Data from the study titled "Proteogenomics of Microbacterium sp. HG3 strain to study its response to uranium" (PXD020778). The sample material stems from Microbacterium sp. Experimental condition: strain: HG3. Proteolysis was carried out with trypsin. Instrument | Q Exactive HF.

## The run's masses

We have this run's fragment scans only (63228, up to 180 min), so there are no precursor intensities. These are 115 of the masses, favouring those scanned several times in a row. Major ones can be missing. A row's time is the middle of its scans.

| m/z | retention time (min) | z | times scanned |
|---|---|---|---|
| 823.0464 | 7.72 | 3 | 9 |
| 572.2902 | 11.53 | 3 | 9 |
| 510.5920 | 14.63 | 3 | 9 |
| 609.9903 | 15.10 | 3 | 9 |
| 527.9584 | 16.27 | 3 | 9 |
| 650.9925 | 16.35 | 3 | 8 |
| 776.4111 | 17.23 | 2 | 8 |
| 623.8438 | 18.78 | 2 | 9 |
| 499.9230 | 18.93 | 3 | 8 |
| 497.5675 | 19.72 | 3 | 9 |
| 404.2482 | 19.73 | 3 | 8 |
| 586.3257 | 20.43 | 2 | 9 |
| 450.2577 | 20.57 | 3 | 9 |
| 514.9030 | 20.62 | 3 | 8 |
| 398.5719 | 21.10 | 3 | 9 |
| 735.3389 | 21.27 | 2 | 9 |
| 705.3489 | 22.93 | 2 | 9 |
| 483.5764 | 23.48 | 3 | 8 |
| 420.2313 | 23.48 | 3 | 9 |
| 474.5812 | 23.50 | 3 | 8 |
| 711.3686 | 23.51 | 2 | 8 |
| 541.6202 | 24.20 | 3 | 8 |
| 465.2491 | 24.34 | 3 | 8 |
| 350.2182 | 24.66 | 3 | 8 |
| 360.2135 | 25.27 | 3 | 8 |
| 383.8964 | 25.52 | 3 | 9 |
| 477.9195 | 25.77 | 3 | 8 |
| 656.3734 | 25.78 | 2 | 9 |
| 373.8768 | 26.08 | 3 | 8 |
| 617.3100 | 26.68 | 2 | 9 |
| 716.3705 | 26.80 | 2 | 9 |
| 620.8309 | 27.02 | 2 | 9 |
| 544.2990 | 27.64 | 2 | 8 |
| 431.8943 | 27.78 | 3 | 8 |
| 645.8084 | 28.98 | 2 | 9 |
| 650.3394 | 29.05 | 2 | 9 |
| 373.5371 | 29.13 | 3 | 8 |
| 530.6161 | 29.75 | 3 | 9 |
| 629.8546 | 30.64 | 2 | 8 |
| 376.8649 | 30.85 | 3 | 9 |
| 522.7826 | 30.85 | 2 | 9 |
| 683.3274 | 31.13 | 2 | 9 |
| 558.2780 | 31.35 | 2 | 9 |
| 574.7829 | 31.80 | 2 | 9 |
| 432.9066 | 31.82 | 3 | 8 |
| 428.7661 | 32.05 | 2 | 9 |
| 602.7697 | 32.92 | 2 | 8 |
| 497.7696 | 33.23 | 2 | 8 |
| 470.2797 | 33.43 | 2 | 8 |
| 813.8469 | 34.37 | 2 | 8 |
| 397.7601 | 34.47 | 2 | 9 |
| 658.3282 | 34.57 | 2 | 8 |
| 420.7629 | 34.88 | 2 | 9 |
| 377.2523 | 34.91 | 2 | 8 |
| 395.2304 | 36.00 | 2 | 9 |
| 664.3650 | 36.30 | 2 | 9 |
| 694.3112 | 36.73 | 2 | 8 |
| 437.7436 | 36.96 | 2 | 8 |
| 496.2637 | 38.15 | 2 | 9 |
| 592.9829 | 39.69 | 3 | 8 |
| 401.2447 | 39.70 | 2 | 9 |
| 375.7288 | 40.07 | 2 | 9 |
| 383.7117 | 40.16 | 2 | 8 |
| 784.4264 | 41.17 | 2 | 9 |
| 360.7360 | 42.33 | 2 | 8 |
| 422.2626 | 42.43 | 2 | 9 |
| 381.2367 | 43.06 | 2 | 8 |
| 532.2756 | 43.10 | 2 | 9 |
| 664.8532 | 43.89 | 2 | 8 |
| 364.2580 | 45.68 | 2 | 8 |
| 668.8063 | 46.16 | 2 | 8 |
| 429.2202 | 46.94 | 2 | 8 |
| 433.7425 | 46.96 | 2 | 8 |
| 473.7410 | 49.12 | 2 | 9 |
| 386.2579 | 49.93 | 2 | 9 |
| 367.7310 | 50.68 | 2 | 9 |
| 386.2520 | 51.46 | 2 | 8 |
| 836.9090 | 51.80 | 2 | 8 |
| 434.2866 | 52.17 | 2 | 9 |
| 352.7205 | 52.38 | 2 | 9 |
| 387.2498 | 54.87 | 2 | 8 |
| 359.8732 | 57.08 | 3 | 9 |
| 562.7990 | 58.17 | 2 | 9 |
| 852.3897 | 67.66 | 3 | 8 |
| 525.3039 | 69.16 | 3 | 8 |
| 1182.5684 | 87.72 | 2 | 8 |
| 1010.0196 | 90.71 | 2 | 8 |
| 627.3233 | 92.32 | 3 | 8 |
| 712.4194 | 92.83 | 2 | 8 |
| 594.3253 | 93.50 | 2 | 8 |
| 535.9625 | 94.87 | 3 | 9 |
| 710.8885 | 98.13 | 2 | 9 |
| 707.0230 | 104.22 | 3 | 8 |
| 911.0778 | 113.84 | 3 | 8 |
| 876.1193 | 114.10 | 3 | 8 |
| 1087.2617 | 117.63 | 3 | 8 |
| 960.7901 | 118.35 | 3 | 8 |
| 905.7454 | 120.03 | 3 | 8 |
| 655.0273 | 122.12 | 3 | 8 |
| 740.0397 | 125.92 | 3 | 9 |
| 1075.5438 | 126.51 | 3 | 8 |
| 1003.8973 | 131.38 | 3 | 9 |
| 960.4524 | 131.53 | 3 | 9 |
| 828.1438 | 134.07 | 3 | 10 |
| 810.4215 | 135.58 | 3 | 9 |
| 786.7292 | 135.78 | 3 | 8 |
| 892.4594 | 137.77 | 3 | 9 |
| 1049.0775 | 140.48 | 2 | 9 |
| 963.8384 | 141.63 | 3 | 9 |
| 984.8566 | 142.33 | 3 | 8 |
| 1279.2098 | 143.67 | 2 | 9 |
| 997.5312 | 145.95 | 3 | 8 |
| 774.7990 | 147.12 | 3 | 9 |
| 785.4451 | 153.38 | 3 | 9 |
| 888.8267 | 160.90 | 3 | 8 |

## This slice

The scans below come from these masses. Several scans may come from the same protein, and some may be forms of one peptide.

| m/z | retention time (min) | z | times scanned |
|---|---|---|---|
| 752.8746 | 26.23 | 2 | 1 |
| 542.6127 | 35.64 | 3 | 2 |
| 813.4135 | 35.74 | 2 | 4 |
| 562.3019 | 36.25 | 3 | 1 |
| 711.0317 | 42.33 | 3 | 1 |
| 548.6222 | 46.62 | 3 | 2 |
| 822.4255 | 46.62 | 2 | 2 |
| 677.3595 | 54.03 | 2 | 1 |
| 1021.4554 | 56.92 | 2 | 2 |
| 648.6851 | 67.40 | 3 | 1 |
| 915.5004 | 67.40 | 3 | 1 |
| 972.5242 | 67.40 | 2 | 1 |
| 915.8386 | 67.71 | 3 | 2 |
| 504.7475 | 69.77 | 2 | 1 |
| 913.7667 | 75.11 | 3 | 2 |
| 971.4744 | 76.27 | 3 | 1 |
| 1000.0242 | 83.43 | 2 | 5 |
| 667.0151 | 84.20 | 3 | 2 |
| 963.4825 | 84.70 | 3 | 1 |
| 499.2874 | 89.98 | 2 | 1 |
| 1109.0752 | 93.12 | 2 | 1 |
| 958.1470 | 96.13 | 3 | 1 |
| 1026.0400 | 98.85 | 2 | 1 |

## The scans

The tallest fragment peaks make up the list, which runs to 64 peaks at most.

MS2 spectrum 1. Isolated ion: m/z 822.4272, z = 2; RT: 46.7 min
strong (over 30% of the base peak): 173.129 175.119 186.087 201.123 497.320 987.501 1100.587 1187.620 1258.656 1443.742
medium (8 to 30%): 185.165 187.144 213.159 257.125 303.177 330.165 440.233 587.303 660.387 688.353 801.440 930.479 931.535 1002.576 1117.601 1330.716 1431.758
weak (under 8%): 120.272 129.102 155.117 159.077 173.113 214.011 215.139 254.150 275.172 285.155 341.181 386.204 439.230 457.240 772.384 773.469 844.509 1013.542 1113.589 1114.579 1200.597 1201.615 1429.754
Peptide matches:
- TVGQASLGELTFHQR, 99%
What each peak is:
mz,ion
173.129,a2
987.501,y8
1187.620,y10
1258.656,y11
201.123,b2
1100.587,y9
1443.742,y13
186.087,int GQ
175.119,y1
801.440,y6
688.353,y5
187.144,int LT-CO
440.233,y3
587.303,y4
303.177,y2
930.479,y7
257.125,int GQA
386.204,b4
215.139,int LT
439.230,b5-H2O
457.240,b5
285.155,int VGQ
159.077,int AS
Probably co-isolated: VLTGGVDASALYPPKR, 2+, precursor 822.46. Ions: b2 213.159, y4 497.320, y5 660.387, y6 773.469, y7 844.509, y8 931.535, y9 1002.576, y10 1117.601, y13 1330.716, y14 1431.758

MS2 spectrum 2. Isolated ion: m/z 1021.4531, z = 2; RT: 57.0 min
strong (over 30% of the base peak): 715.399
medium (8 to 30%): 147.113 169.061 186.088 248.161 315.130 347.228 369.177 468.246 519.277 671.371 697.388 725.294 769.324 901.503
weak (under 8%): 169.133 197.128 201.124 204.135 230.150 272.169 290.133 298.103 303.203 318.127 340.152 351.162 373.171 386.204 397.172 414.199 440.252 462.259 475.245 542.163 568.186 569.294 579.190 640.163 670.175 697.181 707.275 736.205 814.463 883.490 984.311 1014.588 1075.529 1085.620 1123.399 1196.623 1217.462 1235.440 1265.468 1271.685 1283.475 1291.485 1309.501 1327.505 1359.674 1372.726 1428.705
Peptide matches: not identified

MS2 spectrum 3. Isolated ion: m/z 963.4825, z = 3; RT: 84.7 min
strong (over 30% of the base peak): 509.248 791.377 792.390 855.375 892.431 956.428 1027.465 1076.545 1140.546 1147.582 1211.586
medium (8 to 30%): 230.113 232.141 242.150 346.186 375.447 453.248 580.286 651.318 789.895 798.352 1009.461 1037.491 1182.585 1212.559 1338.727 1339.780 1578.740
Peptide matches:
- GGGSLVTSVATHDPEVAVALATGM(ox)AAYNGR, 90%
What each peak is:
mz,ion
855.375,y8
956.428,y9
1027.465,y10
892.431,y9-CH4SO
791.377,y8-CH4SO
1140.546,y11
509.248,y4
1211.586,y12
1147.582,y12-CH4SO
1076.545,y11-CH4SO
346.186,y3
232.141,y2
1009.461,y10-H2O
651.318,y6
1182.585,b13
580.286,y5
242.150,int AVA
798.352,y7
789.895,b17++
453.248,b6-H2O
230.113,int ATG

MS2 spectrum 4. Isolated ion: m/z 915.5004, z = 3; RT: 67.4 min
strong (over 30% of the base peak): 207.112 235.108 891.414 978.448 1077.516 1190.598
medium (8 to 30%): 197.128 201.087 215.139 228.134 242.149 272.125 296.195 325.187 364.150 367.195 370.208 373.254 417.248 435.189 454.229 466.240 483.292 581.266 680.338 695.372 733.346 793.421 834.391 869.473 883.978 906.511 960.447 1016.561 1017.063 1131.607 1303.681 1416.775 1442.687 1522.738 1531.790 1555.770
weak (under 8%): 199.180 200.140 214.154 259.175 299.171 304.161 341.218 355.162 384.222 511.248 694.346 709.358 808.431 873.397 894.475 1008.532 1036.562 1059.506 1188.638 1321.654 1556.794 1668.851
Peptide matches:
- AAVQLTEPVVTATAPIPSEARPGDVVR, 60%
What each peak is:
mz,ion
242.149,b3
373.254,y3
1017.063,y20++ iso1
370.208,b4
1016.561,y20++
483.292,b5
1131.607,y22++
695.372,b7-H2O
214.154,a3

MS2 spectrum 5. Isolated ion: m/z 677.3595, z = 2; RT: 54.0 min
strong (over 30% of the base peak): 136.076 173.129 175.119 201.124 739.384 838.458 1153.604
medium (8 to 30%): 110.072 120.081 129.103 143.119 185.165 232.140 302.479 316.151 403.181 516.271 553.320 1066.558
Peptide matches:
- SLSDLVGEGALHR, 99%
What each peak is:
mz,ion
739.384,y7
173.129,a2
201.124,b2
838.458,y8
175.119,y1
1153.604,y11
403.181,b4
553.320,y5
316.151,int LSD
1066.558,y10
110.072,immonium H
516.271,b5

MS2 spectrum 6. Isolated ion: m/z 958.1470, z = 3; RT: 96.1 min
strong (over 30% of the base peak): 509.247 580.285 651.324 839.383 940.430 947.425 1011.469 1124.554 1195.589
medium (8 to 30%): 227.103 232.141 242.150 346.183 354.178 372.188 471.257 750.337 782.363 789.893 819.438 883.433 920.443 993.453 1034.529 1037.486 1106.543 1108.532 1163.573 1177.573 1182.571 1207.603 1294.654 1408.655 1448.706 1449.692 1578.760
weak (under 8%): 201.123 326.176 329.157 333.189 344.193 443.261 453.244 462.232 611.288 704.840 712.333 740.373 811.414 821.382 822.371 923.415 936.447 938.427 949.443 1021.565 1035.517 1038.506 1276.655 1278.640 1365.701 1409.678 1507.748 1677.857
Against scan 3, this peptide measures about 16.01 Da lighter. Recurring here: scan 3's b13, b17++, y2, y3, y4, y5 and y6. Moved by the same mass: that scan's y7 to 782.363, y8 to 839.383, y9 to 940.430, y10 to 1011.469, y11 to 1124.554.
Peptide matches:
- GGGSLVTSVATHDPEVAVALATGMAAYNGR, 99%
What each peak is:
mz,ion
839.383,y8
940.430,y9
1011.469,y10
651.324,y6
580.285,y5
1124.554,y11
1195.589,y12
509.247,y4
782.363,y7
232.141,y2
346.183,y3
1182.571,b13
1177.573,y12-H2O
993.453,y10-H2O
1294.654,y13
227.103,int PE
789.893,b17++
372.188,b5
354.178,b5-H2O
471.257,b6
1106.543,y11-H2O
242.150,int AVA
1507.748,b16
1365.701,y14
453.244,b6-H2O
1276.655,y13-H2O
443.261,a6
704.840,b15++
201.123,int SL
1677.857,b18
344.193,a5
329.157,y3-NH3

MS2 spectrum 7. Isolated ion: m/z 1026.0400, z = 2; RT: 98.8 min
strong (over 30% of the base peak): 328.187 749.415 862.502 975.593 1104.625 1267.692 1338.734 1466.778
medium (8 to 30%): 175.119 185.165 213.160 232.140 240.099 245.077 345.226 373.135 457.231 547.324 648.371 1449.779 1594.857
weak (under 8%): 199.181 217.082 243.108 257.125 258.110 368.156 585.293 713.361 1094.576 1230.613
Peptide matches:
- VLDEQQAYELLTTTTIGR, 99%
What each peak is:
mz,ion
1267.692,y11
1338.734,y12
1104.625,y10
1466.778,y13
749.415,y7
862.502,y8
975.593,y9
328.187,b3
232.140,y2
245.077,int DE
185.165,a2
648.371,y6
213.160,b2
175.119,y1
373.135,int DEQ
547.324,y5
1594.857,y14
457.231,b4
1449.779,y13-NH3
240.099,int EQ-H2O
345.226,y3
257.125,int QQ
258.110,int EQ
585.293,b5
217.082,int DE-CO

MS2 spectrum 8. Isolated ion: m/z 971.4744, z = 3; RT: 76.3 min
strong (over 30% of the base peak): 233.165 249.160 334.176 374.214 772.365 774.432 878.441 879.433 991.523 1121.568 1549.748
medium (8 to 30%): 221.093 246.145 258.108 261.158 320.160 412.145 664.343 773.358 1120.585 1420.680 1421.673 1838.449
Peptide matches: not identified

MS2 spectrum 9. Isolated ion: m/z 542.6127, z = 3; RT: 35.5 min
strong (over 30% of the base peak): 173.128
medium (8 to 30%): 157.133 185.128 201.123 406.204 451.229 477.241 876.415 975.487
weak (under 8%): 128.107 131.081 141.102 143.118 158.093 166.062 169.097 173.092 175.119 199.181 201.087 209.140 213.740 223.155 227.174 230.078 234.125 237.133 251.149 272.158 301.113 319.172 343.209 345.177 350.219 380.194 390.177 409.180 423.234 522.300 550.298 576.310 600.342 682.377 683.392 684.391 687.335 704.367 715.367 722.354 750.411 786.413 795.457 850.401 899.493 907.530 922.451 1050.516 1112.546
Peptide matches:
- SLAELHVGDQVASGSR, 99%
What each peak is:
mz,ion
173.128,a2
477.241,y5
876.415,y9
201.123,b2
157.133,int LA-CO
406.204,y4
975.487,y10
451.229,int AELH
185.128,int LA
175.119,y1
251.149,int LH
301.113,int GDQ
576.310,y6
201.087,int AE
319.172,y3
704.367,y7
237.133,int HV
209.140,int HV-CO
1050.516,b10
1112.546,y11
173.092,int AE-CO
687.335,y7-NH3
223.155,int LH-CO
350.219,int LHV
750.411,b7
380.194,int ELH
922.451,b9
272.158,b3
158.093,y1-NH3
409.180,int HVGD

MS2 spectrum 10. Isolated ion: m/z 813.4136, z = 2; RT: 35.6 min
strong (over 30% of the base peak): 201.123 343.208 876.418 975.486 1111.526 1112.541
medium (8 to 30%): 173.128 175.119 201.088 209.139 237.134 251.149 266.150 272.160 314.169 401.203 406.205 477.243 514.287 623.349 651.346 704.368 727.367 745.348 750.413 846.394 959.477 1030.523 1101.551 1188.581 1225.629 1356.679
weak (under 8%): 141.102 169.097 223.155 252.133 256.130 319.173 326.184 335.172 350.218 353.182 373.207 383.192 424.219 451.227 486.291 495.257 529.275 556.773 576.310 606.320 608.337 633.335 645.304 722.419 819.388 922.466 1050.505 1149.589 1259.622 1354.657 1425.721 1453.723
Same neutral mass as scan 9, at another charge and at about the same time. Recurring here: that scan's y3, y4, y5, y6, y7, y9, y10 and y11.
Peptide matches:
- SLAELHVGDQVASGSR, 99%
What each peak is:
mz,ion
876.418,y9
975.486,y10
1112.541,y11
201.123,b2
651.346,b6
401.203,b4
272.160,b3
750.413,b7
704.368,y7
173.128,a2
623.349,a6
201.088,int AE
175.119,y1
1225.629,y12
477.243,y5
251.149,int LH
514.287,b5
237.134,int HV
406.205,y4
314.169,int LAE
209.139,int HV-CO
383.192,b4-H2O
373.207,a4
633.335,b6-H2O
576.310,y6
819.388,y8
350.218,int LHV
922.466,b9
486.291,a5
722.419,a7
223.155,int LH-CO
319.173,y3
1149.589,b11
556.773,y11++
451.227,int AELH
Probably co-isolated: ATPPASAALTSEADPAR, 2+, precursor 813.41. Ions: y3 343.208, y5 529.275, y7 745.348, y8 846.394, y9 959.477, y11 1101.551, y12 1188.581, y13 1259.622, y14 1356.679, y15 1453.723

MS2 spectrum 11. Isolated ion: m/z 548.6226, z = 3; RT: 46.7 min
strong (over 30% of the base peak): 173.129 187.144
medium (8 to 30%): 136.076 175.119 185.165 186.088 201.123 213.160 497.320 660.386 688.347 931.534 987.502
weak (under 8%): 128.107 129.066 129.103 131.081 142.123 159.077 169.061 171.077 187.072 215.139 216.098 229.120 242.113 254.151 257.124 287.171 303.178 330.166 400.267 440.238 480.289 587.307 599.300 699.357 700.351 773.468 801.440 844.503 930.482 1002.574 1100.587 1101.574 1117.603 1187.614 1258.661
The same neutral mass as scan 1, in a different charge state and at about the same time. The peaks in common include that scan's y4, y5, y6, y7, y8, y9, y10 and y11.
Peptide matches:
- TVGQASLGELTFHQR, 99%
What each peak is:
mz,ion
173.129,a2
187.144,int LT-CO
201.123,b2
987.502,y8
186.088,int GQ
175.119,y1
688.347,y5
169.061,int GE-H2O
1100.587,y9
303.178,y2
1187.614,y10
801.440,y6
215.139,int LT
159.077,int AS
587.307,y4
440.238,y3
1258.661,y11
930.482,y7
257.124,int GQA
187.072,int GE
131.081,int AS-CO
Probably co-isolated: VLTGGVDASALYPPKR, 3+, precursor 548.64. Ions: b2 213.160, y3 400.267, y4 497.320, y5 660.386, y6 773.468, y7 844.503, y8 931.534, y9 1002.574, y10 1117.603

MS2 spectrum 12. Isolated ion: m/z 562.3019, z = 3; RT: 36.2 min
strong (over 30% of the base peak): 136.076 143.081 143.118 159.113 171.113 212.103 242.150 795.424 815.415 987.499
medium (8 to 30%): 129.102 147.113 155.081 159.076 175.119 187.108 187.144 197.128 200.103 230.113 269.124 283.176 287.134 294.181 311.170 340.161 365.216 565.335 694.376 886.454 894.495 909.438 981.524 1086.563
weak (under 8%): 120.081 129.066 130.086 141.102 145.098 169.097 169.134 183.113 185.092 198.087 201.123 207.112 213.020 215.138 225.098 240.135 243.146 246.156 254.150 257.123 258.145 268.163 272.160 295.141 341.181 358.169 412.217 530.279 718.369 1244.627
Peptide matches:
- GLAAGASAVTAPSTHFAR, 90%
What each peak is:
mz,ion
143.118,a2
171.113,b2
815.415,y7
987.499,y9
242.150,b3
886.454,y8
200.103,int AAG
287.134,int AGAS
175.119,y1
159.076,int AS
1086.563,y10
254.150,int AVT-H2O
185.092,int PS
141.102,int AP-CO
246.156,y2
272.160,int AVT
120.081,immonium F
129.066,int AG
718.369,y6
240.135,int SAV-H2O
530.279,y4
183.113,int VT-H2O
201.123,int VT
258.145,int SAV
169.097,int AP
1244.627,y12
Probably co-isolated: AASVTETVAFK, 2+, precursor 562.30. Ions: b2 143.081, y1 147.113, b3 230.113, y2 294.181, y3 365.216, y5 565.335, y6 694.376, y7 795.424, y8 894.495, y9 981.524

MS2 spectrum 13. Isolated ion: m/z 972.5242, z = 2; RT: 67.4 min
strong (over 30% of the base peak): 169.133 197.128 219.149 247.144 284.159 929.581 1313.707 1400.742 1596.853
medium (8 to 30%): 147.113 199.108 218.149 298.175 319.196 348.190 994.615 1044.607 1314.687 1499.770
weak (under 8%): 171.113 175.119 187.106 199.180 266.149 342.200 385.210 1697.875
Peptide matches:
- FVTPVSPGDDIRVELTAK, 99%
What each peak is:
mz,ion
1313.707,y12
247.144,b2
1596.853,y15
1400.742,y13
219.149,a2
284.159,int PVS
169.133,int PV-CO
929.581,y8
197.128,int PV
348.190,b3
319.196,y3
147.113,y1
218.149,y2
298.175,int VTP
1044.607,y9
199.108,int TP
1697.875,y16
385.210,int TPVS
266.149,int PVS-H2O
171.113,int TP-CO
342.200,int VEL
187.106,int VS

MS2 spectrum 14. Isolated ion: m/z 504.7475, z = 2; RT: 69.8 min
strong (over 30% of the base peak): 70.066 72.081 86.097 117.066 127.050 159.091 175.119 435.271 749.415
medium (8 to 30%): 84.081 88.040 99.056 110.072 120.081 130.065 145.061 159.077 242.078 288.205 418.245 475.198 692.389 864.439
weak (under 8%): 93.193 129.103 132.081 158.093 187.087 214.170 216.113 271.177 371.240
Peptide matches:
- GSDGWAFLR, 99%
What each peak is:
mz,ion
86.097,immonium L/I
159.091,immonium W
175.119,y1
749.415,y6
435.271,y3
117.066,a2
127.050,b2-H2O
864.439,y7
145.061,b2
692.389,y5
242.078,b3-H2O
88.040,immonium D
120.081,immonium F
288.205,y2
418.245,y3-NH3
158.093,y1-NH3
271.177,y2-NH3

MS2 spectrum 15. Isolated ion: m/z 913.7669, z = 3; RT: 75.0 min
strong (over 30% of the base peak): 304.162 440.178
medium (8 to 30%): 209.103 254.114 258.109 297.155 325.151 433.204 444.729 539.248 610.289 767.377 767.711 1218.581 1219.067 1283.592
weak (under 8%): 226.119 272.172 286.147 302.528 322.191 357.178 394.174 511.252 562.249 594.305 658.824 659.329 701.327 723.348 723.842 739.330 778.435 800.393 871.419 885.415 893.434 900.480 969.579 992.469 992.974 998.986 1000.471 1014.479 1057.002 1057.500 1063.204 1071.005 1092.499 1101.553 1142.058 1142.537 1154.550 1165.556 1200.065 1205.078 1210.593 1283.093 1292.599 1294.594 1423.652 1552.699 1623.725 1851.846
Peptide matches:
- (pyro)-QAAADVAEAQAREEEAVEAVREEER, 99%
What each peak is:
mz,ion
304.162,y2
440.178,b5
539.248,b6
258.109,int AAD
1218.581,b23++
325.151,b4
254.114,b3
433.204,y3
444.729,y7++
610.289,b7
297.155,a4
594.305,y10++
1552.699,b15
226.119,a3
1000.471,y8-NH3
1092.499,y19-NH3++
871.419,y7-NH3
1057.500,y18-NH3++ iso1
1423.652,b14
1851.846,b18
511.252,a6
562.249,y4
1057.002,y18-NH3++
1283.093,b24++
800.393,y6-NH3
1165.556,b12
659.329,y11++ iso1
658.824,y11++
286.147,y2-H2O
357.178,int AADV
701.327,y5-NH3
739.330,b8
1623.725,b16
1294.594,b13
992.469,y17-NH3++
723.348,y12++
1142.058,y20-NH3++

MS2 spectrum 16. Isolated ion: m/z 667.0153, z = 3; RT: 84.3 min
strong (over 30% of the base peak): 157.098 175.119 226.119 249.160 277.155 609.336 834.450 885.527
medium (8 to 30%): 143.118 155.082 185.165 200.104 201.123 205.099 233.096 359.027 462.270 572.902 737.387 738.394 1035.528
Peptide matches:
- YLMTVIATASNPQFTVSR, 90%
What each peak is:
mz,ion
249.160,a2
834.450,y7
609.336,y5
175.119,y1
226.119,int PQ
277.155,b2
205.099,int MT-CO
233.096,int MT
1035.528,y9
201.123,int TV
462.270,y4
737.387,y6

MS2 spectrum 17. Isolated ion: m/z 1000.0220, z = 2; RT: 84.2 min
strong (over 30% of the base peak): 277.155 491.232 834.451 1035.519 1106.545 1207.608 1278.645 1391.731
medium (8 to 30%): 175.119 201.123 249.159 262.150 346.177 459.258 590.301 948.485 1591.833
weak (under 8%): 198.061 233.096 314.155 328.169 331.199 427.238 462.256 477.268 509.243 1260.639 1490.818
Same neutral mass as scan 16, in a different charge state and at about the same time. Shared peaks include scan 16's b2, y1, y7 and y9.
Peptide matches:
- YLMTVIATASNPQFTVSR, 99%
What each peak is:
mz,ion
1278.645,y12
1391.731,y13
1207.608,y11
1035.519,y9
834.451,y7
1106.545,y10
277.155,b2
491.232,b4-H2O
249.159,a2
948.485,y8
175.119,y1
201.123,int TV
1591.833,y15
346.177,int LMT
590.301,b5-H2O
262.150,y2
1490.818,y14
328.169,int LMT-H2O
1260.639,y12-H2O
233.096,int MT
509.243,b4

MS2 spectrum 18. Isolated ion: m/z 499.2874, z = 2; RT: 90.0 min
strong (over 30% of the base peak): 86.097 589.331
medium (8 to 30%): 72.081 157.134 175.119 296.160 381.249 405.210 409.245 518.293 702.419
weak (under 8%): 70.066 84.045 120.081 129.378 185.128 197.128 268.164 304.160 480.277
Peptide matches:
- (pyro)-QLALALTER, 99%
What each peak is:
mz,ion
86.097,immonium L/I
589.331,y5
518.293,y4
405.210,y3
175.119,y1
157.134,int LA-CO
409.245,b4
702.419,y6
381.249,a4
296.160,b3
185.128,int LA
197.128,a2
304.160,y2
268.164,a3
84.045,a1

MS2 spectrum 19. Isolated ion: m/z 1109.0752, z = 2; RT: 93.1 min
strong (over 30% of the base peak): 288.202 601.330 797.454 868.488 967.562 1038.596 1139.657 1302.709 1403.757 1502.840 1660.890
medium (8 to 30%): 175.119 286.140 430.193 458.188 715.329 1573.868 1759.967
Peptide matches:
- GDDGLVSAVTYTAVAPVPTDLR, 99%
What each peak is:
mz,ion
868.488,y8
1403.757,y13
797.454,y7
288.202,y2
1660.890,y16
1139.657,y11
1502.840,y14
967.562,y9
1302.709,y12
601.330,y5
1038.596,y10
286.140,int DGL
1573.868,y15
1759.967,y17
458.188,b5
430.193,a5
175.119,y1
715.329,b8

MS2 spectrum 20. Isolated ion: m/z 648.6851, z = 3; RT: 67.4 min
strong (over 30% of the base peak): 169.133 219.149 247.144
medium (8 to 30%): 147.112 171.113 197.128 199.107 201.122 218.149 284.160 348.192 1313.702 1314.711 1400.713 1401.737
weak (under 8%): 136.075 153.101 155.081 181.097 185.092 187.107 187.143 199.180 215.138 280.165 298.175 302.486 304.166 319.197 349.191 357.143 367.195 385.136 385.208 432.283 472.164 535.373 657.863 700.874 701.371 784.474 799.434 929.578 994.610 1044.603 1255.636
The same neutral mass as scan 13, in a different charge state and at about the same time. Recurring here: that scan's b2, b3, y1, y2, y3, y8, y9 and y12.
Peptide matches:
- FVTPVSPGDDIRVELTAK, 99%
What each peak is:
mz,ion
219.149,a2
247.144,b2
169.133,int PV-CO
197.128,int PV
147.112,y1
284.160,int PVS
1314.711,y12 iso1
1313.702,y12
171.113,int TP-CO
218.149,y2
348.192,b3
199.107,int TP
201.122,y2-NH3
929.578,y8
319.197,y3
187.107,int VS
298.175,int VTP
385.208,int TPVS
385.136,int PGDD
181.097,int TP-H2O
432.283,y4
187.143,int LT-CO
280.165,int VTP-H2O
701.371,y13++ iso1
215.138,int LT
155.081,int PG
1044.603,y9
700.874,y13++
185.092,int SP

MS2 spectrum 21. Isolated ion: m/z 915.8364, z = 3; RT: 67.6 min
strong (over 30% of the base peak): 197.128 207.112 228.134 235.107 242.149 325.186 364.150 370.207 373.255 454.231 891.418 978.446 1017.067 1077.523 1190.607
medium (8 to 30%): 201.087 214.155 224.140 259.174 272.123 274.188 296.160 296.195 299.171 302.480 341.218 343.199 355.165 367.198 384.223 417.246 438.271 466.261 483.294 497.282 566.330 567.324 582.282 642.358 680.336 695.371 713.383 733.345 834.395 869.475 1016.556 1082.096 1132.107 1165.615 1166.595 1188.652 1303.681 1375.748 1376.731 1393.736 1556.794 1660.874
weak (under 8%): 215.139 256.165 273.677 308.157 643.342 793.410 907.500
Peptide matches: not identified

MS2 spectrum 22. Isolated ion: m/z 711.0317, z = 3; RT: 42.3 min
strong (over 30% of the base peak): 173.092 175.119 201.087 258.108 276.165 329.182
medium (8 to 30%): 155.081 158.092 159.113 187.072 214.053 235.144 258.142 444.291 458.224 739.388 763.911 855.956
Peptide matches:
- AEGVTM(ox)GPLASTAQREEVLR, 90%
What each peak is:
mz,ion
258.108,b3
201.087,b2
173.092,a2
175.119,y1
258.142,int GVT
155.081,int GP
763.911,y14++
458.224,b5
158.092,y1-NH3
187.072,int EG

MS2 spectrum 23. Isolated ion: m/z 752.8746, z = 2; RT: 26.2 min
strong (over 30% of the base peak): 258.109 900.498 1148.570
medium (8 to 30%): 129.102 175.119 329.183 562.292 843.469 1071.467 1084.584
Peptide matches:
- AEGVTM(ox)GPLASTAQR, 90%
What each peak is:
mz,ion
900.498,y9
258.109,b3
1148.570,y11
843.469,y8
562.292,y5
175.119,y1

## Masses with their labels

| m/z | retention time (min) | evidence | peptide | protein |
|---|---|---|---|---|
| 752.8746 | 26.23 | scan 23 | AEGVTM(ox)GPLASTAQR | paaZ |
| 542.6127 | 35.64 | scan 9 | SLAELHVGDQVASGSR | - |
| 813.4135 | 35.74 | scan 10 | SLAELHVGDQVASGSR | - |
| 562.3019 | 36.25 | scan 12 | GLAAGASAVTAPSTHFAR | D-inositol 3-phosphate glycosyltransferase (A0AAD3X2J0) |
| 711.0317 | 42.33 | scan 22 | AEGVTM(ox)GPLASTAQREEVLR | paaZ |
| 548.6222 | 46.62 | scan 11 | TVGQASLGELTFHQR | paaZ |
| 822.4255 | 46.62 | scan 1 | TVGQASLGELTFHQR | paaZ |
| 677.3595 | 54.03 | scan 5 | SLSDLVGEGALHR | - |
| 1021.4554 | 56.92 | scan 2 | no label | - |
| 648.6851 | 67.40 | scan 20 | FVTPVSPGDDIRVELTAK | paaZ |
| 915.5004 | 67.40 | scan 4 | AAVQLTEPVVTATAPIPSEARPGDVVR (uncertain) | - |
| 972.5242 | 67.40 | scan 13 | FVTPVSPGDDIRVELTAK | paaZ |
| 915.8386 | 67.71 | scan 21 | no label | - |
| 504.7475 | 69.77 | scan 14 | GSDGWAFLR | D-inositol 3-phosphate glycosyltransferase (A0AAD3X2J0) |
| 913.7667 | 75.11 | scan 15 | (pyro)-QAAADVAEAQAREEEAVEAVREEER | - |
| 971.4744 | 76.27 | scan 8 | no label | - |
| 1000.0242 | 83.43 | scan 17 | YLMTVIATASNPQFTVSR | nadD |
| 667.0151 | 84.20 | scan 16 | YLMTVIATASNPQFTVSR | nadD |
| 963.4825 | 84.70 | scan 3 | GGGSLVTSVATHDPEVAVALATGM(ox)AAYNGR | paaZ |
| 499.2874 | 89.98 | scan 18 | (pyro)-QLALALTER | paaZ |
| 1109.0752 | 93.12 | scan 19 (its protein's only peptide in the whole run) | GDDGLVSAVTYTAVAPVPTDLR | YcnI family protein (A0AAD3ZZI1) (rests on one peptide) |
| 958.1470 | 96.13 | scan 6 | GGGSLVTSVATHDPEVAVALATGMAAYNGR | paaZ |
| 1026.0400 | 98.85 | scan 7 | VLDEQQAYELLTTTTIGR | - |

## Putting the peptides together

- Scans 1, 3, 6, 11, 13, 18, 20, 22 and 23: 6 peptides of Phenylacetic acid degradation bifunctional protein PaaZ (paaZ, A0AAJ6AQF5, Microbacterium maritypicum). These scans cover residues 53-67, 73-81, 333-352, 433-462 and 633-650 of its 693 residues.
- Scans 12 and 14: 2 peptides of D-inositol 3-phosphate glycosyltransferase (F6W70_00960, A0AAD3X2J0, Microbacterium maritypicum). These scans cover residues 167-193 of its 407 residues.